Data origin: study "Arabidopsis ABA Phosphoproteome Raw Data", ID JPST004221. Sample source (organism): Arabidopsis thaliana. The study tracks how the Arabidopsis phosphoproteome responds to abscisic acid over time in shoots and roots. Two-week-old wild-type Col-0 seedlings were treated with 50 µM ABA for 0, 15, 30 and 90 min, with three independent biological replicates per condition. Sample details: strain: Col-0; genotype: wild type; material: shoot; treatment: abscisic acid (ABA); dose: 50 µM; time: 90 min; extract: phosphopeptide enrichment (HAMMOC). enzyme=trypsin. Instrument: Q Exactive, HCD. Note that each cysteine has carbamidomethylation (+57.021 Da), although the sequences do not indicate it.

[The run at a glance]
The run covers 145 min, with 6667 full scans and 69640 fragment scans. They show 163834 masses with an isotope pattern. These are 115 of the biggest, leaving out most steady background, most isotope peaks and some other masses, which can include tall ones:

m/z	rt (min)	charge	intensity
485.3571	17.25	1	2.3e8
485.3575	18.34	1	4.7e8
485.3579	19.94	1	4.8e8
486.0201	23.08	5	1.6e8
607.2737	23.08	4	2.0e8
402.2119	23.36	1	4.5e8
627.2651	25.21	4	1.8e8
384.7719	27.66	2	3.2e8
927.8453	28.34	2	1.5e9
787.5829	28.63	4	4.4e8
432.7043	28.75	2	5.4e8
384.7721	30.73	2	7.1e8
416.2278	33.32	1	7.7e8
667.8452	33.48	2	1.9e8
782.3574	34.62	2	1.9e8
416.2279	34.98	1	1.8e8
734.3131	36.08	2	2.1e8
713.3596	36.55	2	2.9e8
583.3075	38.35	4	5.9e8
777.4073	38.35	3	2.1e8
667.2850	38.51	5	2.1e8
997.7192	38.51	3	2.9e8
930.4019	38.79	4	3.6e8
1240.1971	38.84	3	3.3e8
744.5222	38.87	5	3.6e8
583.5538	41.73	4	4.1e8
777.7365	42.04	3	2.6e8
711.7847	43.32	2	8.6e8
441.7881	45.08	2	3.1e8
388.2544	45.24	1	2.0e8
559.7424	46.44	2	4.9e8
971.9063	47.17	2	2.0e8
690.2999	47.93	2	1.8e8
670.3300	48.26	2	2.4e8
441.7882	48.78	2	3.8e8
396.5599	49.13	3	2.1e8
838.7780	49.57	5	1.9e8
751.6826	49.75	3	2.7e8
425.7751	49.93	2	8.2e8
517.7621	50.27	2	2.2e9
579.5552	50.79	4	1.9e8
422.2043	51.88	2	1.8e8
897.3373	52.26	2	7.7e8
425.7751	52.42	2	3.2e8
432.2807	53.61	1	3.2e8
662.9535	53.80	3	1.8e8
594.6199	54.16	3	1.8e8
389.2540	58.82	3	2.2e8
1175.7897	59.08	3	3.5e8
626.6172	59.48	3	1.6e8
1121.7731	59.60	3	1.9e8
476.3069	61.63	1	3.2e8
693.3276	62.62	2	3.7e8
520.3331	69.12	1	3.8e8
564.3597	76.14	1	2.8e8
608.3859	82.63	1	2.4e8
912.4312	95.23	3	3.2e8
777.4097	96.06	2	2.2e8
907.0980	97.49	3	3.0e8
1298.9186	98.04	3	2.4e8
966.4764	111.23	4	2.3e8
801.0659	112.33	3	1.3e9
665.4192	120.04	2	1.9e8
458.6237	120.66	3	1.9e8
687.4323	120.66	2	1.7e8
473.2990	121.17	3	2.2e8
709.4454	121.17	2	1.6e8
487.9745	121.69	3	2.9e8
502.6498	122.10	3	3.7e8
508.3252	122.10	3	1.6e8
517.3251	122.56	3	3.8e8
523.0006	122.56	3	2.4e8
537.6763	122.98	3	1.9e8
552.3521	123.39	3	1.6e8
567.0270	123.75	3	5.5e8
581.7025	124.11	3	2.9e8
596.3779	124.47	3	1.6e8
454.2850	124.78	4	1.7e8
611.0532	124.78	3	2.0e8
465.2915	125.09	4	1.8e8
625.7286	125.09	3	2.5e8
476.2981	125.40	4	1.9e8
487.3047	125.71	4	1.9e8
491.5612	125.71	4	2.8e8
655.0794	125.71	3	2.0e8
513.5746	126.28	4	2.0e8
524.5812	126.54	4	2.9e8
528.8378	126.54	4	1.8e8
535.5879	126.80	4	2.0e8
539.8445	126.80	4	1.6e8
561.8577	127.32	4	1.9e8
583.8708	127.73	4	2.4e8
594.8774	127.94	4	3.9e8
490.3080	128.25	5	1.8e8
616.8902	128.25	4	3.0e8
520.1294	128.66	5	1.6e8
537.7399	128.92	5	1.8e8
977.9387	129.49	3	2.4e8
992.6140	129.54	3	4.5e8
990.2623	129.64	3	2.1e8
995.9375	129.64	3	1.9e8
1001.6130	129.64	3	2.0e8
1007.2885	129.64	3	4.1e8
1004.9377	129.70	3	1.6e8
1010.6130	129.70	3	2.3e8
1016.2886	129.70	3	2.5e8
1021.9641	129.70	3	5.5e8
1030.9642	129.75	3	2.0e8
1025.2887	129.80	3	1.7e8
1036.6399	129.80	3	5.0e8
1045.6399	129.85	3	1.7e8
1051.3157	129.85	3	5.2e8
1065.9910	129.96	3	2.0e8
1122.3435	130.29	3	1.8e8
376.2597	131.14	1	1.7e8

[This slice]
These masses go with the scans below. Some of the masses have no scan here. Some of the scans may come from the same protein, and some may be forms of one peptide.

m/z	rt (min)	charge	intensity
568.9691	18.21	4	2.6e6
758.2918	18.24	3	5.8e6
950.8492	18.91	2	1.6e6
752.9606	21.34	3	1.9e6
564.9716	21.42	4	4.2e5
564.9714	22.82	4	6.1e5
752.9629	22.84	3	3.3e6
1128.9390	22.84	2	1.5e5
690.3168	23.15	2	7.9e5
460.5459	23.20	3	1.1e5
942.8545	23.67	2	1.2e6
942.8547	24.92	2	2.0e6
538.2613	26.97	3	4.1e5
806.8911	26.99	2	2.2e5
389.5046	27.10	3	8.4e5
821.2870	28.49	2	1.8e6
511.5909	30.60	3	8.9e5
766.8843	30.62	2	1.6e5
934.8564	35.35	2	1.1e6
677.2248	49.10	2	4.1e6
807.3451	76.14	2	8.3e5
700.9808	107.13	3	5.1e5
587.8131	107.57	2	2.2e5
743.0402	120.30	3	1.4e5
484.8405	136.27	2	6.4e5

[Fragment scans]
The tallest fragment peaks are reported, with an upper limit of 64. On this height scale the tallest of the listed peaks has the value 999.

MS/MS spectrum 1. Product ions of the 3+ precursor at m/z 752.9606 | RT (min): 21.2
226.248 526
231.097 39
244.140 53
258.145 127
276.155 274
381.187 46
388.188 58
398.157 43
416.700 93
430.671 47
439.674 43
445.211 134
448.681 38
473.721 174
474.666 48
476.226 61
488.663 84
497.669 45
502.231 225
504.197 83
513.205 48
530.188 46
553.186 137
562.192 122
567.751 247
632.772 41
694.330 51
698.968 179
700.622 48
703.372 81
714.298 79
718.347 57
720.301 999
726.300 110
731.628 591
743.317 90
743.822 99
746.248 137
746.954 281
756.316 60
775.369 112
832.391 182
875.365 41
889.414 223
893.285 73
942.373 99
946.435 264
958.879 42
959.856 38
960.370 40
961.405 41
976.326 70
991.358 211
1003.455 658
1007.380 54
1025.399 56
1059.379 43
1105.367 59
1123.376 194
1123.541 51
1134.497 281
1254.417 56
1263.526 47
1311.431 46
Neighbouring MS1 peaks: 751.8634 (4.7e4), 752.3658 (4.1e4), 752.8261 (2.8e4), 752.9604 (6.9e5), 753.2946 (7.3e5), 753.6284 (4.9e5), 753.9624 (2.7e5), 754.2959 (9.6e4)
Peptide matches: {"SRS[+79.9663]YGDM[+15.9949]TEMGGGGGGGGRDEK": "95%"}
Source protein: Putative clathrin assembly protein At2g25430 (At2g25430, Q8LF20)
Identified fragments:
* 231.097 = int TE
* 244.140 = b2
* 258.145 = y2-H2O
* 276.155 = y2
* 388.188 = y8++
* 398.157 = b7-H3PO4++
* 416.700 = y9++
* 445.211 = y10++
* 448.681 = b8-H3PO4++
* 473.721 = y11++
* 476.226 = b4-H3PO4
* 488.663 = b8-H2O++
* 497.669 = b8++
* 502.231 = y12++
* 513.205 = b9-H3PO4++
* 553.186 = b9-H2O++
* 562.192 = b9++
* 567.751 = y13++
* 718.347 = y7
* 720.301 = p-H3PO4+++
* 731.628 = p-CH4SO+++
* 746.248 = b6
* 746.954 = p-H2O+++
* 756.316 = y16++
* 775.369 = y8
* 832.391 = y9
* 889.414 = y10
* 893.285 = b7
* 942.373 = b20-H3PO4++
* 946.435 = y11
* 976.326 = b8-H2O
* 991.358 = b20++
* 1003.455 = y12
* 1025.399 = b9-H3PO4
* 1059.379 = b9-CH4SO
* 1105.367 = b9-H2O
* 1123.376 = b9
* 1134.497 = y13
* 1254.417 = b10
* 1311.431 = b11

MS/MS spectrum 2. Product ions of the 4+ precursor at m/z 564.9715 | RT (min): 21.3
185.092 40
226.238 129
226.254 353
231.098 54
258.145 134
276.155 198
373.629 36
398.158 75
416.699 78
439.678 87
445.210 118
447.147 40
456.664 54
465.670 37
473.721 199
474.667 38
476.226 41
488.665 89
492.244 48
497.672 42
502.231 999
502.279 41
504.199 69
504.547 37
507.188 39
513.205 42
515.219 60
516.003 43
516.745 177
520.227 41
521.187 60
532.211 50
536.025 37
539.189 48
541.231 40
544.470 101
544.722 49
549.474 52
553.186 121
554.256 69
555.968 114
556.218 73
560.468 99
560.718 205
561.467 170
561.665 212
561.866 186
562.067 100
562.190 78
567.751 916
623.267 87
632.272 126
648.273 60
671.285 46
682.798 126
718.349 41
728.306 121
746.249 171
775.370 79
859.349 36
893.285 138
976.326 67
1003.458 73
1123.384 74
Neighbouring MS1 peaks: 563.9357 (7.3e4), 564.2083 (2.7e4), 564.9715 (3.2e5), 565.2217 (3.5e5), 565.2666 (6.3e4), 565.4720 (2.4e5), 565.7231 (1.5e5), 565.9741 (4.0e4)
Same neutral mass as scan 1, at another charge and at about the same time. Recurring here: that scan's y7, y8, y9++, y10++, y11++, y12, y12++ and y13++.
Peptide matches: {"SRS[+79.9663]YGDM[+15.9949]TEMGGGGGGGGRDEK": "65%", "S[+79.9663]RSYGDM[+15.9949]TEMGGGGGGGGRDEK": "30%"}
Same sequence; the site is what is uncertain.
Source protein: Putative clathrin assembly protein At2g25430 (At2g25430, Q8LF20)
Identified fragments for the leading candidate:
* 231.098 = int TE
* 258.145 = y2-H2O
* 276.155 = y2
* 373.629 = b6++
* 398.158 = b7-H3PO4++
* 416.699 = y9++
* 445.210 = y10++
* 447.147 = b7++
* 473.721 = y11++
* 476.226 = b4-H3PO4
* 488.665 = b8-H2O++
* 497.672 = b8++
* 502.231 = y12++
* 504.547 = y16+++
* 513.205 = b9-H3PO4++
* 553.186 = b9-H2O++
* 560.468 = p-H2O++++
* 560.718 = p-NH3++++
* 562.190 = b9++
* 567.751 = y13++
* 623.267 = y14-H2O++
* 632.272 = y14++
* 648.273 = b6-H3PO4
* 682.798 = y15++
* 718.349 = y7
* 746.249 = b6
* 775.370 = y8
* 893.285 = b7
* 976.326 = b8-H2O
* 1003.458 = y12
* 1123.384 = b9

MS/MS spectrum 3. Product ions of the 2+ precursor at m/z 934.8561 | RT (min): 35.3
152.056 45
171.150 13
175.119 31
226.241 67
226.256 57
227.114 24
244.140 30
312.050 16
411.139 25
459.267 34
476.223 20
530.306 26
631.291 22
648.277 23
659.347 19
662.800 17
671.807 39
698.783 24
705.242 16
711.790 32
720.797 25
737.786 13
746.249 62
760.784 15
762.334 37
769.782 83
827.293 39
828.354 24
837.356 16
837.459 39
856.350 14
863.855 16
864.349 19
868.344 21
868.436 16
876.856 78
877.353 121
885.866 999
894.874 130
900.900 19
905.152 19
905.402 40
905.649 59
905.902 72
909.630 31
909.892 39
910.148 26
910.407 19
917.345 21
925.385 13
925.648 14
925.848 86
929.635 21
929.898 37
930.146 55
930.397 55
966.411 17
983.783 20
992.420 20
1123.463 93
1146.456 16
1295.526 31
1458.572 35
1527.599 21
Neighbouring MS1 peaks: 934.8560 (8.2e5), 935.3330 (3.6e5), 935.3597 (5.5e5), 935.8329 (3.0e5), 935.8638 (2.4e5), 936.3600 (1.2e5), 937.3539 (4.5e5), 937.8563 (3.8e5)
Peptide matches: {"SRS[+79.9663]YGDMTEMGGGGGGGGR": "95%"}
Source protein: Putative clathrin assembly protein At2g25430 (At2g25430, Q8LF20)
Identified fragments:
* 175.119 = y1
* 227.114 = b2-NH3
* 244.140 = b2
* 411.139 = b3
* 476.223 = b4-H3PO4
* 631.291 = y9
* 648.277 = b6-H3PO4
* 705.242 = b13++
* 746.249 = b6
* 762.334 = y10
* 885.866 = p-H3PO4++
* 925.848 = p-H2O++
* 992.420 = y12
* 1123.463 = y13
* 1458.572 = y16
* 1527.599 = y17-H3PO4

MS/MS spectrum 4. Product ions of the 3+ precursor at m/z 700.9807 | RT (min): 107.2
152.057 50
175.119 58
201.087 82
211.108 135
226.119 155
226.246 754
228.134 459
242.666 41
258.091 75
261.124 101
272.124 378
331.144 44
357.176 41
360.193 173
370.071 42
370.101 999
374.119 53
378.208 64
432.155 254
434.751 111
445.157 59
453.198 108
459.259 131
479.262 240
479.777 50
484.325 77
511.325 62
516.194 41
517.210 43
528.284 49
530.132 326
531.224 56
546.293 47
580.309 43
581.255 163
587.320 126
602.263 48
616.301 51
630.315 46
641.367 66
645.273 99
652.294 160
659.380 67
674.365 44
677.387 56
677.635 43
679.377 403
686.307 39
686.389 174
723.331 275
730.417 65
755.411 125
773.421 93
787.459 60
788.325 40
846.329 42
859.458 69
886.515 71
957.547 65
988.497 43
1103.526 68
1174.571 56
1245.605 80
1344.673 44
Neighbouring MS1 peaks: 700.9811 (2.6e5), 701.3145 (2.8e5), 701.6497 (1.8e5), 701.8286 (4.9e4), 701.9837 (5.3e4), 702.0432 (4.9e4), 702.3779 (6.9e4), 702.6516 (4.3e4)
Peptide matches: {"VQPYVVSLAEEDAAVCPSS[+79.9663]": "70%", "VQPYVVSLAEEDAAVCPS[+79.9663]S": "30%"}
Same sequence; the site is what is uncertain.
Source protein: Dentin sialophosphoprotein-like protein (T5N23_120, Q9M1S4)
Identified fragments for the leading candidate:
* 201.087 = int AE
* 211.108 = b2-NH3
* 226.119 = int QP
* 228.134 = b2
* 258.091 = int CP
* 261.124 = int PY
* 272.124 = y3-H3PO4
* 331.144 = int AVC
* 357.176 = int DAAV
* 360.193 = int PYV
* 370.101 = y3
* 374.119 = int EED
* 432.155 = y4-H3PO4
* 445.157 = int AEED
* 459.259 = int PYVV
* 530.132 = y4
* 531.224 = y5-H3PO4
* 546.293 = int PYVVS
* 587.320 = b5
* 602.263 = y6-H3PO4
* 659.380 = int PYVVSL
* 686.389 = b6
* 755.411 = b7-H2O
* 773.421 = b7
* 788.325 = y8-H3PO4
* 886.515 = b8
* 957.547 = b9

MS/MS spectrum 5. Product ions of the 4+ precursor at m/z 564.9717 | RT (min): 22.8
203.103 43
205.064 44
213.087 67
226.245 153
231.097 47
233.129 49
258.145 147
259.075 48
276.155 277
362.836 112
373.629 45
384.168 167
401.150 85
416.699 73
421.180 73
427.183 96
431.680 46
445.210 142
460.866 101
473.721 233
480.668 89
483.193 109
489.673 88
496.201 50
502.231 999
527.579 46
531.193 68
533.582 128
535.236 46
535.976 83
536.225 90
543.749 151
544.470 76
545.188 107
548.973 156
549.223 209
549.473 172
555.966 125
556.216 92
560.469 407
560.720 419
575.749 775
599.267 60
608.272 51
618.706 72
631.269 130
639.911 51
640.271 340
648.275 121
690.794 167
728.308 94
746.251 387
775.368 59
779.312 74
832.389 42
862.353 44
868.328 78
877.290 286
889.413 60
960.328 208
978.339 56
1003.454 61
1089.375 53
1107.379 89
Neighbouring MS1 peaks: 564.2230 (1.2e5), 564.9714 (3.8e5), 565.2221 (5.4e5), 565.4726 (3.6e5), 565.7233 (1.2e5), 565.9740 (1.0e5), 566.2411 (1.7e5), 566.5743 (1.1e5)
The same neutral mass as scan 1, at another charge, but 2 min later. A modification may sit on another residue here, which would move the fragments between the two sites. Shared peaks include scan 1's y8, y9, y9++, y10, y10++, y11++, y12 and y12++.
Peptide matches: {"SRS[+79.9663]YGDMTEM[+15.9949]GGGGGGGGRDEK": "50%", "S[+79.9663]RSYGDMTEM[+15.9949]GGGGGGGGRDEK": "35%"}
Same sequence; the site is what is uncertain.
Source protein: Putative clathrin assembly protein At2g25430 (At2g25430, Q8LF20)
Identified fragments for the leading candidate:
* 203.103 = int TE-CO
* 205.064 = int M[+15.9949]G
* 213.087 = int TE-H2O
* 231.097 = int TE
* 258.145 = y2-H2O
* 276.155 = y2
* 373.629 = b6++
* 384.168 = y13+++
* 416.699 = y9++
* 427.183 = y14+++
* 445.210 = y10++
* 460.866 = y15+++
* 473.721 = y11++
* 480.668 = b8-H2O++
* 489.673 = b8++
* 502.231 = y12++
* 543.749 = y13-CH4SO++
* 545.188 = b9-H2O++
* 548.973 = p-CH4SO++++
* 549.223 = p-CH4SO++++ M+1
* 549.473 = p-CH4SO++++ M+2
* 560.469 = p-H2O++++
* 560.720 = p-NH3++++
* 575.749 = y13++
* 608.272 = y14-CH4SO++
* 618.706 = b10-H2O++
* 631.269 = y14-H2O++
* 640.271 = y14++
* 648.275 = b6-H3PO4
* 690.794 = y15++
* 746.251 = b6
* 775.368 = y8
* 779.312 = b7-H3PO4
* 832.389 = y9
* 877.290 = b7
* 889.413 = y10
* 960.328 = b8-H2O
* 978.339 = b8
* 1003.454 = y12
* 1089.375 = b9-H2O
* 1107.379 = b9

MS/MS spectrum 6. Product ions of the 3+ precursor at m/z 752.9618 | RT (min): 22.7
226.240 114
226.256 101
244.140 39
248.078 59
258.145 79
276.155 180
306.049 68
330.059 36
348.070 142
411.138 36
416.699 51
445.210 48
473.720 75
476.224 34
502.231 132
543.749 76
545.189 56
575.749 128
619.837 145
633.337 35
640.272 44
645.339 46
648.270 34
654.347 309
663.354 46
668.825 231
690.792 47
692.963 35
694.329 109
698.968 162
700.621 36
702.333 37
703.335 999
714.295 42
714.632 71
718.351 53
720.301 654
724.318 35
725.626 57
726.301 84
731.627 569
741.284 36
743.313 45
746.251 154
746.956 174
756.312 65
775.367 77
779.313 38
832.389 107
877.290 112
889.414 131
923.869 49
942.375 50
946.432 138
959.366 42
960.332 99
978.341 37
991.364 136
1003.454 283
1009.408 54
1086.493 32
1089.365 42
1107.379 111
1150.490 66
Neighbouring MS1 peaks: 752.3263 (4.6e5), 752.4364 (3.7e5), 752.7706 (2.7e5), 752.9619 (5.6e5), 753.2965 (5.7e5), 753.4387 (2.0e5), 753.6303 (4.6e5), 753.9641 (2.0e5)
The same precursor as scan 1. A modification may sit on another residue here, which would move the fragments between the two sites. Shared peaks include that scan's y9++, y10, y10++, y11, y11++, y12, y12++ and y16++.
Peptide matches: {"SRS[+79.9663]YGDMTEM[+15.9949]GGGGGGGGRDEK": "95%"}
Source protein: Putative clathrin assembly protein At2g25430 (At2g25430, Q8LF20)
Identified fragments:
* 244.140 = b2
* 258.145 = y2-H2O
* 276.155 = y2
* 411.138 = b3
* 416.699 = y9++
* 445.210 = y10++
* 473.720 = y11++
* 476.224 = b4-H3PO4
* 502.231 = y12++
* 543.749 = y13-CH4SO++
* 545.189 = b9-H2O++
* 575.749 = y13++
* 640.272 = y14++
* 648.270 = b6-H3PO4
* 690.792 = y15++
* 718.351 = y7
* 720.301 = p-H3PO4+++
* 724.318 = y16-CH4SO++
* 731.627 = p-CH4SO+++
* 746.251 = b6
* 746.956 = p-H2O+++
* 756.312 = y16++
* 775.367 = y8
* 779.313 = b7-H3PO4
* 832.389 = y9
* 877.290 = b7
* 889.414 = y10
* 923.869 = y19++
* 942.375 = b20-H3PO4++
* 946.432 = y11
* 960.332 = b8-H2O
* 978.341 = b8
* 991.364 = b20++
* 1003.454 = y12
* 1009.408 = b9-H3PO4
* 1086.493 = y13-CH4SO
* 1089.365 = b9-H2O
* 1107.379 = b9
* 1150.490 = y13

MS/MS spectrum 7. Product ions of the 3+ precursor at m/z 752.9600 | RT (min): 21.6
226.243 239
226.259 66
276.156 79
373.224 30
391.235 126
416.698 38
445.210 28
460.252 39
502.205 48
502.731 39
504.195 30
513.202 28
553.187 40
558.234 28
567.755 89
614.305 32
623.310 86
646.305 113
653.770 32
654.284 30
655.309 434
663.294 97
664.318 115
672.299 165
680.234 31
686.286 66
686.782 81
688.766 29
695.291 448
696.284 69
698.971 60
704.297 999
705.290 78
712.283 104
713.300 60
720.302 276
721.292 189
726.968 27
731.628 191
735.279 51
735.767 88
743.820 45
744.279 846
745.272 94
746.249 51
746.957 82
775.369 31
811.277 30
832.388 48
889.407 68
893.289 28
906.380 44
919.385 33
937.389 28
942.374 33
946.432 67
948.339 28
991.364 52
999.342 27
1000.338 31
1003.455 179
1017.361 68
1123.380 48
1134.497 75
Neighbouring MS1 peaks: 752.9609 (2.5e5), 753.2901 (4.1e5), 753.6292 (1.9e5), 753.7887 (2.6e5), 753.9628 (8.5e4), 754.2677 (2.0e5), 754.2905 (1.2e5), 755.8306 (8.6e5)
Peptide matches: {"S[+79.9663]RSYGDM[+15.9949]TEMGGGGGGGGRDEK": "45%", "SRS[+79.9663]YGDM[+15.9949]TEMGGGGGGGGRDEK": "40%"}
Same sequence; the site is what is uncertain.
Source protein: Putative clathrin assembly protein At2g25430 (At2g25430, Q8LF20)
Identified fragments for the leading candidate:
* 276.156 = y2
* 416.698 = y9++
* 445.210 = y10++
* 513.202 = b9-H3PO4++
* 553.187 = b9-H2O++
* 567.755 = y13++
* 720.302 = p-H3PO4+++
* 731.628 = p-CH4SO+++
* 746.249 = b6
* 746.957 = p-H2O+++
* 775.369 = y8
* 832.388 = y9
* 889.407 = y10
* 893.289 = b7
* 942.374 = b20-H3PO4++
* 946.432 = y11
* 991.364 = b20++
* 1003.455 = y12
* 1123.380 = b9
* 1134.497 = y13

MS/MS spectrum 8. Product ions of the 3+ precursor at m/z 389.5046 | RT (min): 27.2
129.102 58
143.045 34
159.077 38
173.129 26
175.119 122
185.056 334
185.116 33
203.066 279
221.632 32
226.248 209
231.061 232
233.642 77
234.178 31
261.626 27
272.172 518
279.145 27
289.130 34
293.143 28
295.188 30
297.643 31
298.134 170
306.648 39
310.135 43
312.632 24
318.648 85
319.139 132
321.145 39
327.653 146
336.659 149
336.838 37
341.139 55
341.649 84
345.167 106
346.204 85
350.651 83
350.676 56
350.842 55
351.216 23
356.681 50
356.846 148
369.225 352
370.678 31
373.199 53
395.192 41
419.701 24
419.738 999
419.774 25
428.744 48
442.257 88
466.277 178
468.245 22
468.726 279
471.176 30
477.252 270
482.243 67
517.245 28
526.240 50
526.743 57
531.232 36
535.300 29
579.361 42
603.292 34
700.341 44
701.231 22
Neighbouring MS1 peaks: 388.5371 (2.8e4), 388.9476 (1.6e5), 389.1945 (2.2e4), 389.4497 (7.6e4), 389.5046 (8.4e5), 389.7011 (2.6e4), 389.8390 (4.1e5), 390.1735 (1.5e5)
Peptide matches: {"DDFRS[+79.9663]PPPR": "99%"}
Source protein: Putative clathrin assembly protein At2g25430 (At2g25430, Q8LF20) (or a close relative)
Identified fragments:
* 175.119 = y1
* 185.116 = y3++
* 203.066 = a2
* 231.061 = b2
* 233.642 = y4++
* 272.172 = y2
* 346.204 = y6-H3PO4++
* 351.216 = y3-H2O
* 356.846 = p-H3PO4+++
* 369.225 = y3
* 395.192 = y6++
* 419.738 = y7-H3PO4++
* 466.277 = y4
* 468.726 = y7++
* 471.176 = int FRS[+79.9663]
* 477.252 = y8-H3PO4++
* 526.240 = y8++
* 526.743 = y8++ M+1
* 535.300 = y5-H3PO4
* 701.231 = b5

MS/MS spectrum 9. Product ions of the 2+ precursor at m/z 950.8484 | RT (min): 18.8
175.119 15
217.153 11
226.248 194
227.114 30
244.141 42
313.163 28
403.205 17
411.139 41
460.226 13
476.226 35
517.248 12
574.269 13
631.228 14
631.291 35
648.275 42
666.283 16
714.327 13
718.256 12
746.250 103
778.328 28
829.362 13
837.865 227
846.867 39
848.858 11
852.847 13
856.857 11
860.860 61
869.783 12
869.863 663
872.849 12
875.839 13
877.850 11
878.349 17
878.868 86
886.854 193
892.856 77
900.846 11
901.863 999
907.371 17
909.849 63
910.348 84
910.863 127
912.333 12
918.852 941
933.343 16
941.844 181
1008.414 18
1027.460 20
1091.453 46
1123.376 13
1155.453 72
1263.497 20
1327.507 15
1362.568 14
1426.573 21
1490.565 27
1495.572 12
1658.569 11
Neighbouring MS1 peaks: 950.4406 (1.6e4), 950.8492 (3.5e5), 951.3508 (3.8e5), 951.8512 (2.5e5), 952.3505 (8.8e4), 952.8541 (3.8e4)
Compared with scan 3, the neutral mass is about 31.98 Da heavier. Recurring here: that scan's b2, b3, b6, y1 and y9. Moved by the same mass: that scan's y13 to 1155.453, y16 to 1490.565.
Peptide matches: {"SRS[+79.9663]YGDM[+15.9949]TEM[+15.9949]GGGGGGGGR": "98%"}
Source protein: Putative clathrin assembly protein At2g25430 (At2g25430, Q8LF20)
Identified fragments:
* 175.119 = y1
* 227.114 = b2-NH3
* 244.141 = b2
* 313.163 = b3-H3PO4
* 403.205 = y5
* 411.139 = b3
* 460.226 = y6
* 476.226 = b4-H3PO4
* 517.248 = y7
* 574.269 = y8
* 631.228 = b5
* 631.291 = y9
* 648.275 = b6-H3PO4
* 714.327 = y10-CH4SO
* 718.256 = a6
* 746.250 = b6
* 778.328 = y10
* 901.863 = p-H3PO4++
* 907.371 = y11
* 918.852 = p-CH4SO++
* 941.844 = p-H2O++
* 1008.414 = y12
* 1091.453 = y13-CH4SO
* 1123.376 = b9
* 1155.453 = y13
* 1263.497 = y15-CH4SO
* 1327.507 = y15
* 1426.573 = y16-CH4SO
* 1490.565 = y16

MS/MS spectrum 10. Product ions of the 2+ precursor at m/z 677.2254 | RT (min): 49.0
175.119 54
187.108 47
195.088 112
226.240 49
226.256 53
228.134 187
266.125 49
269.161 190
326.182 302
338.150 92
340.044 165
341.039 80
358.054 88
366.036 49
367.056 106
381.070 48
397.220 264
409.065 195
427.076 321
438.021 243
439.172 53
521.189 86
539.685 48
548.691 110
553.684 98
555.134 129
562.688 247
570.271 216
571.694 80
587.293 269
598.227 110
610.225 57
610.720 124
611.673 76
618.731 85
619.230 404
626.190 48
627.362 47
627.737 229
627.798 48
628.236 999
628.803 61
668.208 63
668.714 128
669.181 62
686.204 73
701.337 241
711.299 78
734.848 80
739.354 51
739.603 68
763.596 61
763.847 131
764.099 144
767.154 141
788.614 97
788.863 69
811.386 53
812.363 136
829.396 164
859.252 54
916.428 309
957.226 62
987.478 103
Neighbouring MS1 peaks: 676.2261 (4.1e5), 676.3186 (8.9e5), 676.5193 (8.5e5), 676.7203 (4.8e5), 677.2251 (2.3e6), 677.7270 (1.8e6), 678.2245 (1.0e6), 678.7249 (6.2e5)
Peptide matches: unidentified

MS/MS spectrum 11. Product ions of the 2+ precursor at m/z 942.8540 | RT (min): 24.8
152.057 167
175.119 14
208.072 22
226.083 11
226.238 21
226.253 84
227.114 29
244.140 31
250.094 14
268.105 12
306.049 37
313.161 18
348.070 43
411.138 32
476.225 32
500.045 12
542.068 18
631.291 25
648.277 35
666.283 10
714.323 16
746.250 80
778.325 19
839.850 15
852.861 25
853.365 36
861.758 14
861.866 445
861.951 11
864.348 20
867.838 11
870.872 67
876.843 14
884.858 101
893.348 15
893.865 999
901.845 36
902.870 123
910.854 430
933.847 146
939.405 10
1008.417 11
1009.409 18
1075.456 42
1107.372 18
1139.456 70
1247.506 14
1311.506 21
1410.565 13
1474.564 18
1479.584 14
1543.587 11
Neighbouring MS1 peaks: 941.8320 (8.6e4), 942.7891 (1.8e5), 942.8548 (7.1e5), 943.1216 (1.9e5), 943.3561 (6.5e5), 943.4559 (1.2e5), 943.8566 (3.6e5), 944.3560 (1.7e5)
Compared with scan 9, the neutral mass is about 15.99 Da lighter. Recurring here: that scan's b2, b3, b6, y1, y9, y10 and y12. Shifted by that mass: that scan's b9 to 1107.372, y13 to 1139.456, y15 to 1311.506, y16 to 1474.564.
Peptide matches: {"SRS[+79.9663]YGDMTEM[+15.9949]GGGGGGGGR": "90%"}
Source protein: Putative clathrin assembly protein At2g25430 (At2g25430, Q8LF20)
Identified fragments:
* 175.119 = y1
* 227.114 = b2-NH3
* 244.140 = b2
* 313.161 = b3-H3PO4
* 411.138 = b3
* 476.225 = b4-H3PO4
* 631.291 = y9
* 648.277 = b6-H3PO4
* 714.323 = y10-CH4SO
* 746.250 = b6
* 778.325 = y10
* 893.865 = p-H3PO4++
* 910.854 = p-CH4SO++
* 933.847 = p-H2O++
* 1008.417 = y12
* 1009.409 = b9-H3PO4
* 1075.456 = y13-CH4SO
* 1107.372 = b9
* 1139.456 = y13
* 1247.506 = y15-CH4SO
* 1311.506 = y15
* 1410.565 = y16-CH4SO
* 1474.564 = y16
* 1543.587 = y17-H3PO4

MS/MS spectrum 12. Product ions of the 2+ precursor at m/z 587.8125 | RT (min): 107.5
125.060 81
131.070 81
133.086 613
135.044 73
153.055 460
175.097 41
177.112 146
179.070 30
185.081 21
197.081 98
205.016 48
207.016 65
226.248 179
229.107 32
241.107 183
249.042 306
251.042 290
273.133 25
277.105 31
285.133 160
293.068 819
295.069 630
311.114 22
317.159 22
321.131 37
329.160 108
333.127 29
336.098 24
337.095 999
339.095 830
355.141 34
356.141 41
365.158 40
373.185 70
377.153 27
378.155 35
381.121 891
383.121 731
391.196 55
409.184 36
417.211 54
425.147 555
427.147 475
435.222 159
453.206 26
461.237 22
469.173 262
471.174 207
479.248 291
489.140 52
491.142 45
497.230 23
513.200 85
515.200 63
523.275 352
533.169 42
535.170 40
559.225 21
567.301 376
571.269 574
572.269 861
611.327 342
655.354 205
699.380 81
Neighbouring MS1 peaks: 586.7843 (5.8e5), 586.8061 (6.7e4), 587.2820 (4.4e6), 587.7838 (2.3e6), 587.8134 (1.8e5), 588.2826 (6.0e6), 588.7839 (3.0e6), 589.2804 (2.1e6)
Peptide matches: no reliable match

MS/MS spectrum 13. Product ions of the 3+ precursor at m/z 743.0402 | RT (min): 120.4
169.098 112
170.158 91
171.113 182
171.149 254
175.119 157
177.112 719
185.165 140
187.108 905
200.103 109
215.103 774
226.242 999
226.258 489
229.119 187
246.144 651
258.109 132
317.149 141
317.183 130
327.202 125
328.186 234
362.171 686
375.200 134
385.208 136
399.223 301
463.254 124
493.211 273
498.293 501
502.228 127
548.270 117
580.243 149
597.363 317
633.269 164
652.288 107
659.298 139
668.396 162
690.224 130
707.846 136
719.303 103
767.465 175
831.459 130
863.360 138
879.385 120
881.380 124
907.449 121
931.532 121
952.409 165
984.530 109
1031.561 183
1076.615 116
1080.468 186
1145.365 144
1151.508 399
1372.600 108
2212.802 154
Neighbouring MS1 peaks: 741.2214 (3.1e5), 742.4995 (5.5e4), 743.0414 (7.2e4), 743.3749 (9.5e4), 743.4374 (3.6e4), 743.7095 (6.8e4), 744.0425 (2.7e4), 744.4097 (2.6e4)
Peptide matches: {"DVFMSATEAQAYGIVDLVAVQ": "99%"}
Source protein: Chloroplastic ATP-dependent Clp protease proteolytic subunit 1 (clpP1, P56772)
Identified fragments:
* 171.113 = int GI
* 187.108 = a2
* 200.103 = int AQ
* 215.103 = b2
* 229.119 = y2-NH3
* 246.144 = y2
* 317.183 = y3
* 328.186 = int IVD
* 362.171 = b3
* 385.208 = int GIVD
* 399.223 = y4-NH3
* 493.211 = b4
* 580.243 = b5
* 633.269 = b6-H2O
* 863.360 = b8-H2O
* 881.380 = b8
* 952.409 = b9
* 1076.615 = y10
* 1080.468 = b10
* 1151.508 = b11

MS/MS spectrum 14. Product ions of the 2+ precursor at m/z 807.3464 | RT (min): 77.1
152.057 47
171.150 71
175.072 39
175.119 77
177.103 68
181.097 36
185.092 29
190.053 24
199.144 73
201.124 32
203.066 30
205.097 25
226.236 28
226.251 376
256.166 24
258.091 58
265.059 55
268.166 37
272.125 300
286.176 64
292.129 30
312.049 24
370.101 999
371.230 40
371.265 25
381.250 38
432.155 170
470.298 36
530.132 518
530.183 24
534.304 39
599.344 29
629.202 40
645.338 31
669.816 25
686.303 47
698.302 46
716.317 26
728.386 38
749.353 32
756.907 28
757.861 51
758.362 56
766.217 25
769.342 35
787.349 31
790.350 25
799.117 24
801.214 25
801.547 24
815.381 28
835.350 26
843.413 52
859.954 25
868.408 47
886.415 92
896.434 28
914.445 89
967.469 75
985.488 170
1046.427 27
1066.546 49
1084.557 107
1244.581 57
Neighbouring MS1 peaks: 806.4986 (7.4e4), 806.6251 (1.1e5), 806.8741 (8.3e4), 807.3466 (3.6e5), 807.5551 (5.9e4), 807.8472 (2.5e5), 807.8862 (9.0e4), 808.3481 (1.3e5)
Peptide matches: {"VVSLAEEDAAVCPS[+79.9663]S": "85%", "VVSLAEEDAAVCPSS[+79.9663]": "10%"}
Same sequence; the site is what is uncertain.
Source protein: Dentin sialophosphoprotein-like protein (T5N23_120, Q9M1S4)
Identified fragments for the leading candidate:
* 171.150 = a2
* 175.072 = y2-H3PO4
* 199.144 = b2
* 201.124 = int SL
* 258.091 = int CP
* 265.059 = int PS[+79.9663]
* 268.166 = b3-H2O
* 272.125 = y3-H3PO4
* 286.176 = b3
* 370.101 = y3
* 371.230 = int VSLA
* 381.250 = b4-H2O
* 432.155 = y4-H3PO4
* 470.298 = b5
* 530.132 = y4
* 599.344 = b6
* 629.202 = y5
* 728.386 = b7
* 758.362 = p-H3PO4++
* 843.413 = b8
* 896.434 = b9-H2O
* 914.445 = b9
* 967.469 = b10-H2O
* 985.488 = b10
* 1046.427 = y10-H3PO4
* 1066.546 = b11-H2O
* 1084.557 = b11
* 1244.581 = b12

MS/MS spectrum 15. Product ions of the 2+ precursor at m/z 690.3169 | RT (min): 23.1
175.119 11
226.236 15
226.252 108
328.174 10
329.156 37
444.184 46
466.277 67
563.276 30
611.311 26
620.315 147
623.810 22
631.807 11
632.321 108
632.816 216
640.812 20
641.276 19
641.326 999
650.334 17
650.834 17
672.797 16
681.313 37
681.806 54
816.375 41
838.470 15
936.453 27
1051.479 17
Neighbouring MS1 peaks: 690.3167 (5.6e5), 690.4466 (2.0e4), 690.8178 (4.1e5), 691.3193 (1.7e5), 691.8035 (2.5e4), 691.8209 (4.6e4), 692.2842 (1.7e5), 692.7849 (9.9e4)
Against scan 8, this peptide measures about 213.13 Da heavier. Recurring here: scan 8's y1 and y4. Shifted by that mass: scan 8's b2 to 444.184 (b4 here).
Peptide matches: {"GRDDFRS[+79.9663]PPPR": "90%"}
Source protein: Putative clathrin assembly protein At2g25430 (At2g25430, Q8LF20)
Identified fragments:
* 175.119 = y1
* 329.156 = b3
* 444.184 = b4
* 466.277 = y4
* 641.326 = p-H3PO4++
* 681.313 = p-H2O++
* 681.806 = p-NH3++
* 816.375 = b7-H3PO4
* 838.470 = y7-H3PO4
* 936.453 = y7
* 1051.479 = y8

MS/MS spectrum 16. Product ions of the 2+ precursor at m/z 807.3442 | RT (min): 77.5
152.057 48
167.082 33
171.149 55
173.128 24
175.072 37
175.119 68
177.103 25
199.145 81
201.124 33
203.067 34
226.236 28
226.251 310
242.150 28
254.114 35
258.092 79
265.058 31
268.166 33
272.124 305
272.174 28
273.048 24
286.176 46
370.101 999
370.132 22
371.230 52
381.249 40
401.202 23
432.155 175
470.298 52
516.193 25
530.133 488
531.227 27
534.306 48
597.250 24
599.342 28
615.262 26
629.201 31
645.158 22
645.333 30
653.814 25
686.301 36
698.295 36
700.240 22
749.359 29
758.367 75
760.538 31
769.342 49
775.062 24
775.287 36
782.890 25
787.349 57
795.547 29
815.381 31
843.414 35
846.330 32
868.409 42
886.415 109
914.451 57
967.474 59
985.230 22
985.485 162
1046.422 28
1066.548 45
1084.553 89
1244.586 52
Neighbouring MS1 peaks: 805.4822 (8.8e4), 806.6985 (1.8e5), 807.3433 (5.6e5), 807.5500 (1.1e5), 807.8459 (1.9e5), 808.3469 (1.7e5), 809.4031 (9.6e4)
Same precursor as scan 14 and at about the same time. Recurring here: that scan's b8, b9, b10, b11, b12, y3, y4 and y5.
Peptide matches: {"VVSLAEEDAAVCPS[+79.9663]S": "75%", "VVSLAEEDAAVCPSS[+79.9663]": "20%"}
Same sequence; the site is what is uncertain.
Source protein: Dentin sialophosphoprotein-like protein (T5N23_120, Q9M1S4)
Identified fragments for the leading candidate:
* 171.149 = a2
* 173.128 = int SL-CO
* 175.072 = y2-H3PO4
* 199.145 = b2
* 201.124 = int SL
* 242.150 = int AAV
* 258.092 = int CP
* 265.058 = int PS[+79.9663]
* 268.166 = b3-H2O
* 272.124 = y3-H3PO4
* 273.048 = y2
* 286.176 = b3
* 370.101 = y3
* 371.230 = int VSLA
* 381.249 = b4-H2O
* 401.202 = int SLAE
* 432.155 = y4-H3PO4
* 470.298 = b5
* 530.133 = y4
* 531.227 = y5-H3PO4
* 599.342 = b6
* 629.201 = y5
* 700.240 = y6
* 843.414 = b8
* 914.451 = b9
* 967.474 = b10-H2O
* 985.485 = b10
* 1066.548 = b11-H2O
* 1084.553 = b11
* 1244.586 = b12

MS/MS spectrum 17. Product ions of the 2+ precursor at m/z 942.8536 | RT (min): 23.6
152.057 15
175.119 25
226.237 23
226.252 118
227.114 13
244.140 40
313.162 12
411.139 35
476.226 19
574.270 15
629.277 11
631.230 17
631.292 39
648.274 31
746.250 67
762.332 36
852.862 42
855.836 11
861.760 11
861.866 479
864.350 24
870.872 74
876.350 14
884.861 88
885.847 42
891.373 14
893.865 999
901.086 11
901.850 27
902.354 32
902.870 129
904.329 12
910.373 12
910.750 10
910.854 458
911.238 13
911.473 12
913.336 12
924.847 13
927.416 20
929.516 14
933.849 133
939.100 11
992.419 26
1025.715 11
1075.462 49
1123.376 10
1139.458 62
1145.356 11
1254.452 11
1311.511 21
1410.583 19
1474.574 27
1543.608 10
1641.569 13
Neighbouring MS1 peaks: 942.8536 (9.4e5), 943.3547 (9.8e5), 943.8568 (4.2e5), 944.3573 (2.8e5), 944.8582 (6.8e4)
Same precursor as scan 11. A modification may sit on another residue here, which would move the fragments between the two sites. Recurring here: that scan's b2, b3, b6, y1, y9, y13, y15 and y16.
Peptide matches: {"SRS[+79.9663]YGDM[+15.9949]TEMGGGGGGGGR": "99%"}
Source protein: Putative clathrin assembly protein At2g25430 (At2g25430, Q8LF20)
Identified fragments:
* 175.119 = y1
* 227.114 = b2-NH3
* 244.140 = b2
* 313.162 = b3-H3PO4
* 411.139 = b3
* 476.226 = b4-H3PO4
* 574.270 = y8
* 631.230 = b5
* 631.292 = y9
* 648.274 = b6-H3PO4
* 746.250 = b6
* 762.332 = y10
* 891.373 = y11
* 893.865 = p-H3PO4++
* 910.854 = p-CH4SO++
* 933.849 = p-H2O++
* 992.419 = y12
* 1075.462 = y13-CH4SO
* 1123.376 = b9
* 1139.458 = y13
* 1311.511 = y15
* 1474.574 = y16
* 1641.569 = y17

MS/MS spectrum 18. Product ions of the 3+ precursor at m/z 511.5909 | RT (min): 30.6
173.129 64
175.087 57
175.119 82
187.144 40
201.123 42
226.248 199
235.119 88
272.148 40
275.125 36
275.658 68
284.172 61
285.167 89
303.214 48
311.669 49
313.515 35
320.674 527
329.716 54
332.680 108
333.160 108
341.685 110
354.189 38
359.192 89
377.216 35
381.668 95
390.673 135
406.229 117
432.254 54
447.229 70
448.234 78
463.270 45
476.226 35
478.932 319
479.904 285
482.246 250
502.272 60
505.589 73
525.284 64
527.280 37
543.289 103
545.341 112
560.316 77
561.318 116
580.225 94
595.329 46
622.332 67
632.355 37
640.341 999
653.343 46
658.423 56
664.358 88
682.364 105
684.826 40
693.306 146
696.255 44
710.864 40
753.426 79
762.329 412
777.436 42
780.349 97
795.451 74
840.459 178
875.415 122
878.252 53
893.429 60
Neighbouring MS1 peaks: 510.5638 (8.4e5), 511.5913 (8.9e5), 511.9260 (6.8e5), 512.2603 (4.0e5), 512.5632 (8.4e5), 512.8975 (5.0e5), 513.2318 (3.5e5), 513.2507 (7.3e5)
Peptide matches: {"RQS[+79.9663]QISIPHSATK": "99%"}
Source protein: Dentin sialophosphoprotein-like protein (T5N23_120, Q9M1S4)
Identified fragments:
* 173.129 = int IS-CO
* 201.123 = int IS
* 235.119 = int PH
* 272.148 = y5++
* 285.167 = b2
* 311.669 = y6-H2O++
* 320.674 = y6++
* 341.685 = b6-H3PO4++
* 354.189 = b3-H3PO4
* 377.216 = y7++
* 381.668 = b6-H2O++
* 390.673 = b6++
* 406.229 = y4
* 478.932 = p-H3PO4+++
* 482.246 = b4-H3PO4
* 505.589 = p-H2O+++
* 525.284 = y5-H2O
* 543.289 = y5
* 580.225 = b4
* 595.329 = b5-H3PO4
* 622.332 = y6-H2O
* 640.341 = y6
* 682.364 = b6-H3PO4
* 684.826 = b12-H2O++
* 693.306 = b5
* 753.426 = y7
* 762.329 = b6-H2O
* 795.451 = b7-H3PO4
* 840.459 = y8
* 875.415 = b7-H2O
* 893.429 = b7

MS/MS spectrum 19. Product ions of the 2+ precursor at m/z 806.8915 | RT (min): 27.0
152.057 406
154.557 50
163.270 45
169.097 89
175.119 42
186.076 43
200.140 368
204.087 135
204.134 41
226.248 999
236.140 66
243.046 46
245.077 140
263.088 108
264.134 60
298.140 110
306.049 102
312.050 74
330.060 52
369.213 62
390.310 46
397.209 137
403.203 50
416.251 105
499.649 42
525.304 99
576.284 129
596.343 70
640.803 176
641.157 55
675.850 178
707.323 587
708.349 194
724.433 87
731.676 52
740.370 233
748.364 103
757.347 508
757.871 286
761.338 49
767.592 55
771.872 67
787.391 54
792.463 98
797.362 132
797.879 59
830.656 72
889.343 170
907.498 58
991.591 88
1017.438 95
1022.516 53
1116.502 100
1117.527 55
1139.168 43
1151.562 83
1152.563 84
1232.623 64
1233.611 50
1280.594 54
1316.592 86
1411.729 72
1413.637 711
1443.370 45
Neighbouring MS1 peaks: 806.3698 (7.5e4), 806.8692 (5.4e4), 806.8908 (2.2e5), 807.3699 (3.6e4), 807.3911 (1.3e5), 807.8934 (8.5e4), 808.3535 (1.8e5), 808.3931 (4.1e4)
Peptide matches: {"AKPAEVKPAVDDEED": "99%"}
Source protein: Histone deacetylase HDT1 (HDT1, Q9FVE6)
Identified fragments:
* 200.140 = b2
* 245.077 = y2-H2O
* 263.088 = y2
* 298.140 = int PAE
* 397.209 = int PAEV
* 525.304 = int PAEVK
* 596.343 = b6
* 675.850 = b13++
* 707.323 = y13++
* 724.433 = b7
* 740.370 = b14++
* 797.879 = p-H2O++
* 889.343 = y8
* 991.591 = b10
* 1017.438 = y9
* 1116.502 = y10
* 1316.592 = y12
* 1413.637 = y13

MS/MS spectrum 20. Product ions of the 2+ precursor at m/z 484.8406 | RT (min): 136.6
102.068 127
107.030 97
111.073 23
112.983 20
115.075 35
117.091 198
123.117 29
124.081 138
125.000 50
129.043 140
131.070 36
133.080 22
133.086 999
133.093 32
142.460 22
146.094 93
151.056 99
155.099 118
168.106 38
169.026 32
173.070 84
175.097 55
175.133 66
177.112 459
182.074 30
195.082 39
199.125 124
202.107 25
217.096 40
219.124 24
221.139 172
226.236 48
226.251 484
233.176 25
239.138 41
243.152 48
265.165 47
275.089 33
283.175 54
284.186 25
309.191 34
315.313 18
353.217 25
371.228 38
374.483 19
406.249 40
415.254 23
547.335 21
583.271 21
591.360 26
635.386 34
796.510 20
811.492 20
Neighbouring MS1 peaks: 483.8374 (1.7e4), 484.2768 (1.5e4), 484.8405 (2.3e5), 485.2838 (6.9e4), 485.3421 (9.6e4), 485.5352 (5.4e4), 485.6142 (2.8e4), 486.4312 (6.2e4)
Peptide matches: unassigned

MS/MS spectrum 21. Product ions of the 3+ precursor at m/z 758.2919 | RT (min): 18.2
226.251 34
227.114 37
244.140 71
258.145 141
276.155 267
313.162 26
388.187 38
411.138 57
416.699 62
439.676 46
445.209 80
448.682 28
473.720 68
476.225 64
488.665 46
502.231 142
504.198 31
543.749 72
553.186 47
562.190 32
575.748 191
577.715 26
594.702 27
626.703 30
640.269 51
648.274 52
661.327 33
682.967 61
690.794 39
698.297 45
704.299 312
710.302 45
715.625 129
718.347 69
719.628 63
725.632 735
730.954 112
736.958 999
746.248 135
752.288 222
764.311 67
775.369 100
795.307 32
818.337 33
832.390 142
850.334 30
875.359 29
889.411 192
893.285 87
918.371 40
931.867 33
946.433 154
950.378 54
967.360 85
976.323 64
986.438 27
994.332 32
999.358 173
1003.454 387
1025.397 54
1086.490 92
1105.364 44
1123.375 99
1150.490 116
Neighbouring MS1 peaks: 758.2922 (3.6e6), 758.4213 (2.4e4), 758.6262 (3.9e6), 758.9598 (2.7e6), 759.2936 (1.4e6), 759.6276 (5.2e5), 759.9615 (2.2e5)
Relative to scan 6, this peptide measures about 15.99 Da heavier. The peaks in common include scan 6's y11, y11++, y12, y12++, y13, y13++, y14++ and y15++. Moved by the same mass, divided by the ion's charge: scan 6's b7 to 893.285, b8 to 994.332, b9 to 1123.375, b20++ to 999.358, y16++ to 764.311.
Peptide matches: {"SRS[+79.9663]YGDM[+15.9949]TEM[+15.9949]GGGGGGGGRDEK": "98%"}
Source protein: Putative clathrin assembly protein At2g25430 (At2g25430, Q8LF20)
Identified fragments:
* 227.114 = b2-NH3
* 244.140 = b2
* 258.145 = y2-H2O
* 276.155 = y2
* 313.162 = b3-H3PO4
* 388.187 = y8++
* 411.138 = b3
* 416.699 = y9++
* 445.209 = y10++
* 448.682 = b8-H3PO4++
* 473.720 = y11++
* 476.225 = b4-H3PO4
* 488.665 = b8-H2O++
* 502.231 = y12++
* 543.749 = y13-CH4SO++
* 553.186 = b9-H2O++
* 562.190 = b9++
* 575.748 = y13++
* 626.703 = b10-H2O++
* 640.269 = y14++
* 648.274 = b6-H3PO4
* 661.327 = y6
* 690.794 = y15++
* 718.347 = y7
* 725.632 = p-H3PO4+++
* 736.958 = p-CH4SO+++
* 746.248 = b6
* 752.288 = p-H2O+++
* 764.311 = y16++
* 775.369 = y8
* 795.307 = b7-H3PO4
* 818.337 = y18-CH4SO++
* 832.390 = y9
* 850.334 = y18++
* 889.411 = y10
* 893.285 = b7
* 931.867 = y19++
* 946.433 = y11
* 950.378 = b20-H3PO4++
* 976.323 = b8-H2O
* 994.332 = b8
* 999.358 = b20++
* 1003.454 = y12
* 1025.397 = b9-H3PO4
* 1086.490 = y13-CH4SO
* 1105.364 = b9-H2O
* 1123.375 = b9
* 1150.490 = y13

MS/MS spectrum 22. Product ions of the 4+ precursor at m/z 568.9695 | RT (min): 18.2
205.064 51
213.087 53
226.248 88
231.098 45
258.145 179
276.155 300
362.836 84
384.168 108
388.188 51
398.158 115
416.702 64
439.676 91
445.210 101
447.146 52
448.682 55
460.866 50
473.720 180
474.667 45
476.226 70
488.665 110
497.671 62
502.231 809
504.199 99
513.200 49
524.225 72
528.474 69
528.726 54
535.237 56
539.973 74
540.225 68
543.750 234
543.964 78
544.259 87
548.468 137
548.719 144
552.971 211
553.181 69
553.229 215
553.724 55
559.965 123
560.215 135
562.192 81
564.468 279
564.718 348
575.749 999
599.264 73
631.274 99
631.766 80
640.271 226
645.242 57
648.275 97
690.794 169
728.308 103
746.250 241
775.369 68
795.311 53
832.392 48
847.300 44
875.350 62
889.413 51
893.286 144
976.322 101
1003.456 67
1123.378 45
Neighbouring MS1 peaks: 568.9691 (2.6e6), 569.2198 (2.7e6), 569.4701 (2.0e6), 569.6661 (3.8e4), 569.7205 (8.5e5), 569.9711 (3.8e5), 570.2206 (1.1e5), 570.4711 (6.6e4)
Same neutral mass as scan 21, at another charge and at about the same time. Shared peaks include scan 21's y10, y10++, y11++, y12, y12++, y13++, y14++ and y15++.
Peptide matches: {"SRS[+79.9663]YGDM[+15.9949]TEM[+15.9949]GGGGGGGGRDEK": "70%", "S[+79.9663]RSYGDM[+15.9949]TEM[+15.9949]GGGGGGGGRDEK": "30%"}
Same sequence; the site is what is uncertain.
Source protein: Putative clathrin assembly protein At2g25430 (At2g25430, Q8LF20)
Identified fragments for the leading candidate:
* 205.064 = int M[+15.9949]G
* 213.087 = int TE-H2O
* 231.098 = int TE
* 258.145 = y2-H2O
* 276.155 = y2
* 384.168 = y13+++
* 388.188 = y8++
* 398.158 = b7-H3PO4++
* 416.702 = y9++
* 445.210 = y10++
* 447.146 = b7++
* 448.682 = b8-H3PO4++
* 460.866 = y15+++
* 473.720 = y11++
* 476.226 = b4-H3PO4
* 488.665 = b8-H2O++
* 497.671 = b8++
* 502.231 = y12++
* 513.200 = b9-H3PO4++
* 543.750 = y13-CH4SO++
* 552.971 = p-CH4SO++++
* 553.181 = b9-H2O++
* 562.192 = b9++
* 564.468 = p-H2O++++
* 564.718 = p-NH3++++
* 575.749 = y13++
* 640.271 = y14++
* 648.275 = b6-H3PO4
* 690.794 = y15++
* 746.250 = b6
* 775.369 = y8
* 795.311 = b7-H3PO4
* 832.392 = y9
* 889.413 = y10
* 893.286 = b7
* 976.322 = b8-H2O
* 1003.456 = y12
* 1123.378 = b9

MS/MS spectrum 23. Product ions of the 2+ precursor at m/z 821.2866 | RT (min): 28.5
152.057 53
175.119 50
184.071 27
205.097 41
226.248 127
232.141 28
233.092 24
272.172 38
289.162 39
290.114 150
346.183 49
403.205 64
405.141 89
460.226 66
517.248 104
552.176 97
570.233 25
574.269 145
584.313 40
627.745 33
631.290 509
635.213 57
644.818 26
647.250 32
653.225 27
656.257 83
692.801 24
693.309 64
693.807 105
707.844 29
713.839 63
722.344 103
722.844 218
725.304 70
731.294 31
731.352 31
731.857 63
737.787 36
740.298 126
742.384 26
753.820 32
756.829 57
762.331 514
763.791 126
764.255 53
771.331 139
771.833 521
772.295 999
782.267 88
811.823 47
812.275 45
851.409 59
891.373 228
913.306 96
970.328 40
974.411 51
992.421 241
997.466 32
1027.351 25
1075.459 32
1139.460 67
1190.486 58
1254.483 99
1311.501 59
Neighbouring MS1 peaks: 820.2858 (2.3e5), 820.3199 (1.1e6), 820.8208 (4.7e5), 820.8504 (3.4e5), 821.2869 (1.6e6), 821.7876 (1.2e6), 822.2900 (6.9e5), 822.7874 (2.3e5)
Against scan 17, the neutral mass is about 243.13 Da lighter. Shared peaks include that scan's y1, y8, y9, y10, y11, y12, y13 and y15.
Peptide matches: {"S[+79.9663]YGDM[+15.9949]TEMGGGGGGGGR": "99%"}
Source protein: Putative clathrin assembly protein At2g25430 (At2g25430, Q8LF20)
Identified fragments:
* 175.119 = y1
* 232.141 = y2
* 233.092 = b2-H3PO4
* 289.162 = y3
* 290.114 = b3-H3PO4
* 346.183 = y4
* 403.205 = y5
* 405.141 = b4-H3PO4
* 460.226 = y6
* 517.248 = y7
* 552.176 = b5-H3PO4
* 570.233 = y13++
* 574.269 = y8
* 627.745 = y14++
* 631.290 = y9
* 647.250 = y15-H2O++
* 653.225 = b6-H3PO4
* 656.257 = y15++
* 737.787 = y16++
* 762.331 = y10
* 772.295 = p-H3PO4++
* 782.267 = b7-H3PO4
* 812.275 = p-H2O++
* 891.373 = y11
* 913.306 = b8-H3PO4
* 970.328 = b9-H3PO4
* 974.411 = y12-H2O
* 992.421 = y12
* 1027.351 = b10-H3PO4
* 1075.459 = y13-CH4SO
* 1139.460 = y13
* 1190.486 = y14-CH4SO
* 1254.483 = y14
* 1311.501 = y15

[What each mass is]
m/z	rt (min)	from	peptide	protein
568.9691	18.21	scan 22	SRS[+79.9663]YGDM[+15.9949]TEM[+15.9949]GGGGGGGGRDEK (site uncertain)	At2g25430
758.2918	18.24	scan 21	SRS[+79.9663]YGDM[+15.9949]TEM[+15.9949]GGGGGGGGRDEK	At2g25430
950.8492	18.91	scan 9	SRS[+79.9663]YGDM[+15.9949]TEM[+15.9949]GGGGGGGGR	At2g25430
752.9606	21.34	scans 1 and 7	SRS[+79.9663]YGDM[+15.9949]TEMGGGGGGGGRDEK	At2g25430
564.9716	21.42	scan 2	SRS[+79.9663]YGDM[+15.9949]TEMGGGGGGGGRDEK (site uncertain)	At2g25430
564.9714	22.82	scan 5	SRS[+79.9663]YGDMTEM[+15.9949]GGGGGGGGRDEK (site uncertain)	At2g25430
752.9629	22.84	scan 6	SRS[+79.9663]YGDMTEM[+15.9949]GGGGGGGGRDEK	At2g25430
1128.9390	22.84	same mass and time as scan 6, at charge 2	SRS[+79.9663]YGDMTEM[+15.9949]GGGGGGGGRDEK	At2g25430
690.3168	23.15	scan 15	GRDDFRS[+79.9663]PPPR	At2g25430
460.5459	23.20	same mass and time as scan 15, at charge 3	GRDDFRS[+79.9663]PPPR	At2g25430
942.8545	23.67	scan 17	SRS[+79.9663]YGDM[+15.9949]TEMGGGGGGGGR	At2g25430
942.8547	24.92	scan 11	SRS[+79.9663]YGDMTEM[+15.9949]GGGGGGGGR	At2g25430
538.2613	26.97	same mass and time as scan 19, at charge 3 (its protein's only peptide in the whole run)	AKPAEVKPAVDDEED	HDT1 (rests on one peptide)
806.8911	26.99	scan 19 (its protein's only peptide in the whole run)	AKPAEVKPAVDDEED	HDT1 (rests on one peptide)
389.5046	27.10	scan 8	DDFRS[+79.9663]PPPR	At2g25430 (or a close relative)
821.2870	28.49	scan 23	S[+79.9663]YGDM[+15.9949]TEMGGGGGGGGR	At2g25430
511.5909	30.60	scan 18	RQS[+79.9663]QISIPHSATK	Dentin sialophosphoprotein-like protein (Q9M1S4)
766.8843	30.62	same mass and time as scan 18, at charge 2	RQS[+79.9663]QISIPHSATK	Dentin sialophosphoprotein-like protein (Q9M1S4)
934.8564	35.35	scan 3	SRS[+79.9663]YGDMTEMGGGGGGGGR	At2g25430
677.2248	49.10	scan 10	unlabelled	-
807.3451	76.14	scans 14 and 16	VVSLAEEDAAVCPS[+79.9663]S (site uncertain)	Dentin sialophosphoprotein-like protein (Q9M1S4)
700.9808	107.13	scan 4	VQPYVVSLAEEDAAVCPSS[+79.9663] (site uncertain)	Dentin sialophosphoprotein-like protein (Q9M1S4)
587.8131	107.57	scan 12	unlabelled	-
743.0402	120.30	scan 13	DVFMSATEAQAYGIVDLVAVQ	clpP1
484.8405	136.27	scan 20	unlabelled	-

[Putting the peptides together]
- Scans 1, 2, 3, 5, 6, 7, 8, 9, 11, 15, 17, 21, 22 and 23: 5 peptides of Putative clathrin assembly protein At2g25430 (At2g25430, Q8LF20). These scans cover residues 181-191 and 219-240 of its 653 residues. 1 of the peptides could also come from a close relative.
- Scans 4, 14, 16 and 18: 3 peptides of Dentin sialophosphoprotein-like protein (T5N23_120, Q9M1S4). These scans cover residues 667-679 and 774-792 of its 792 residues.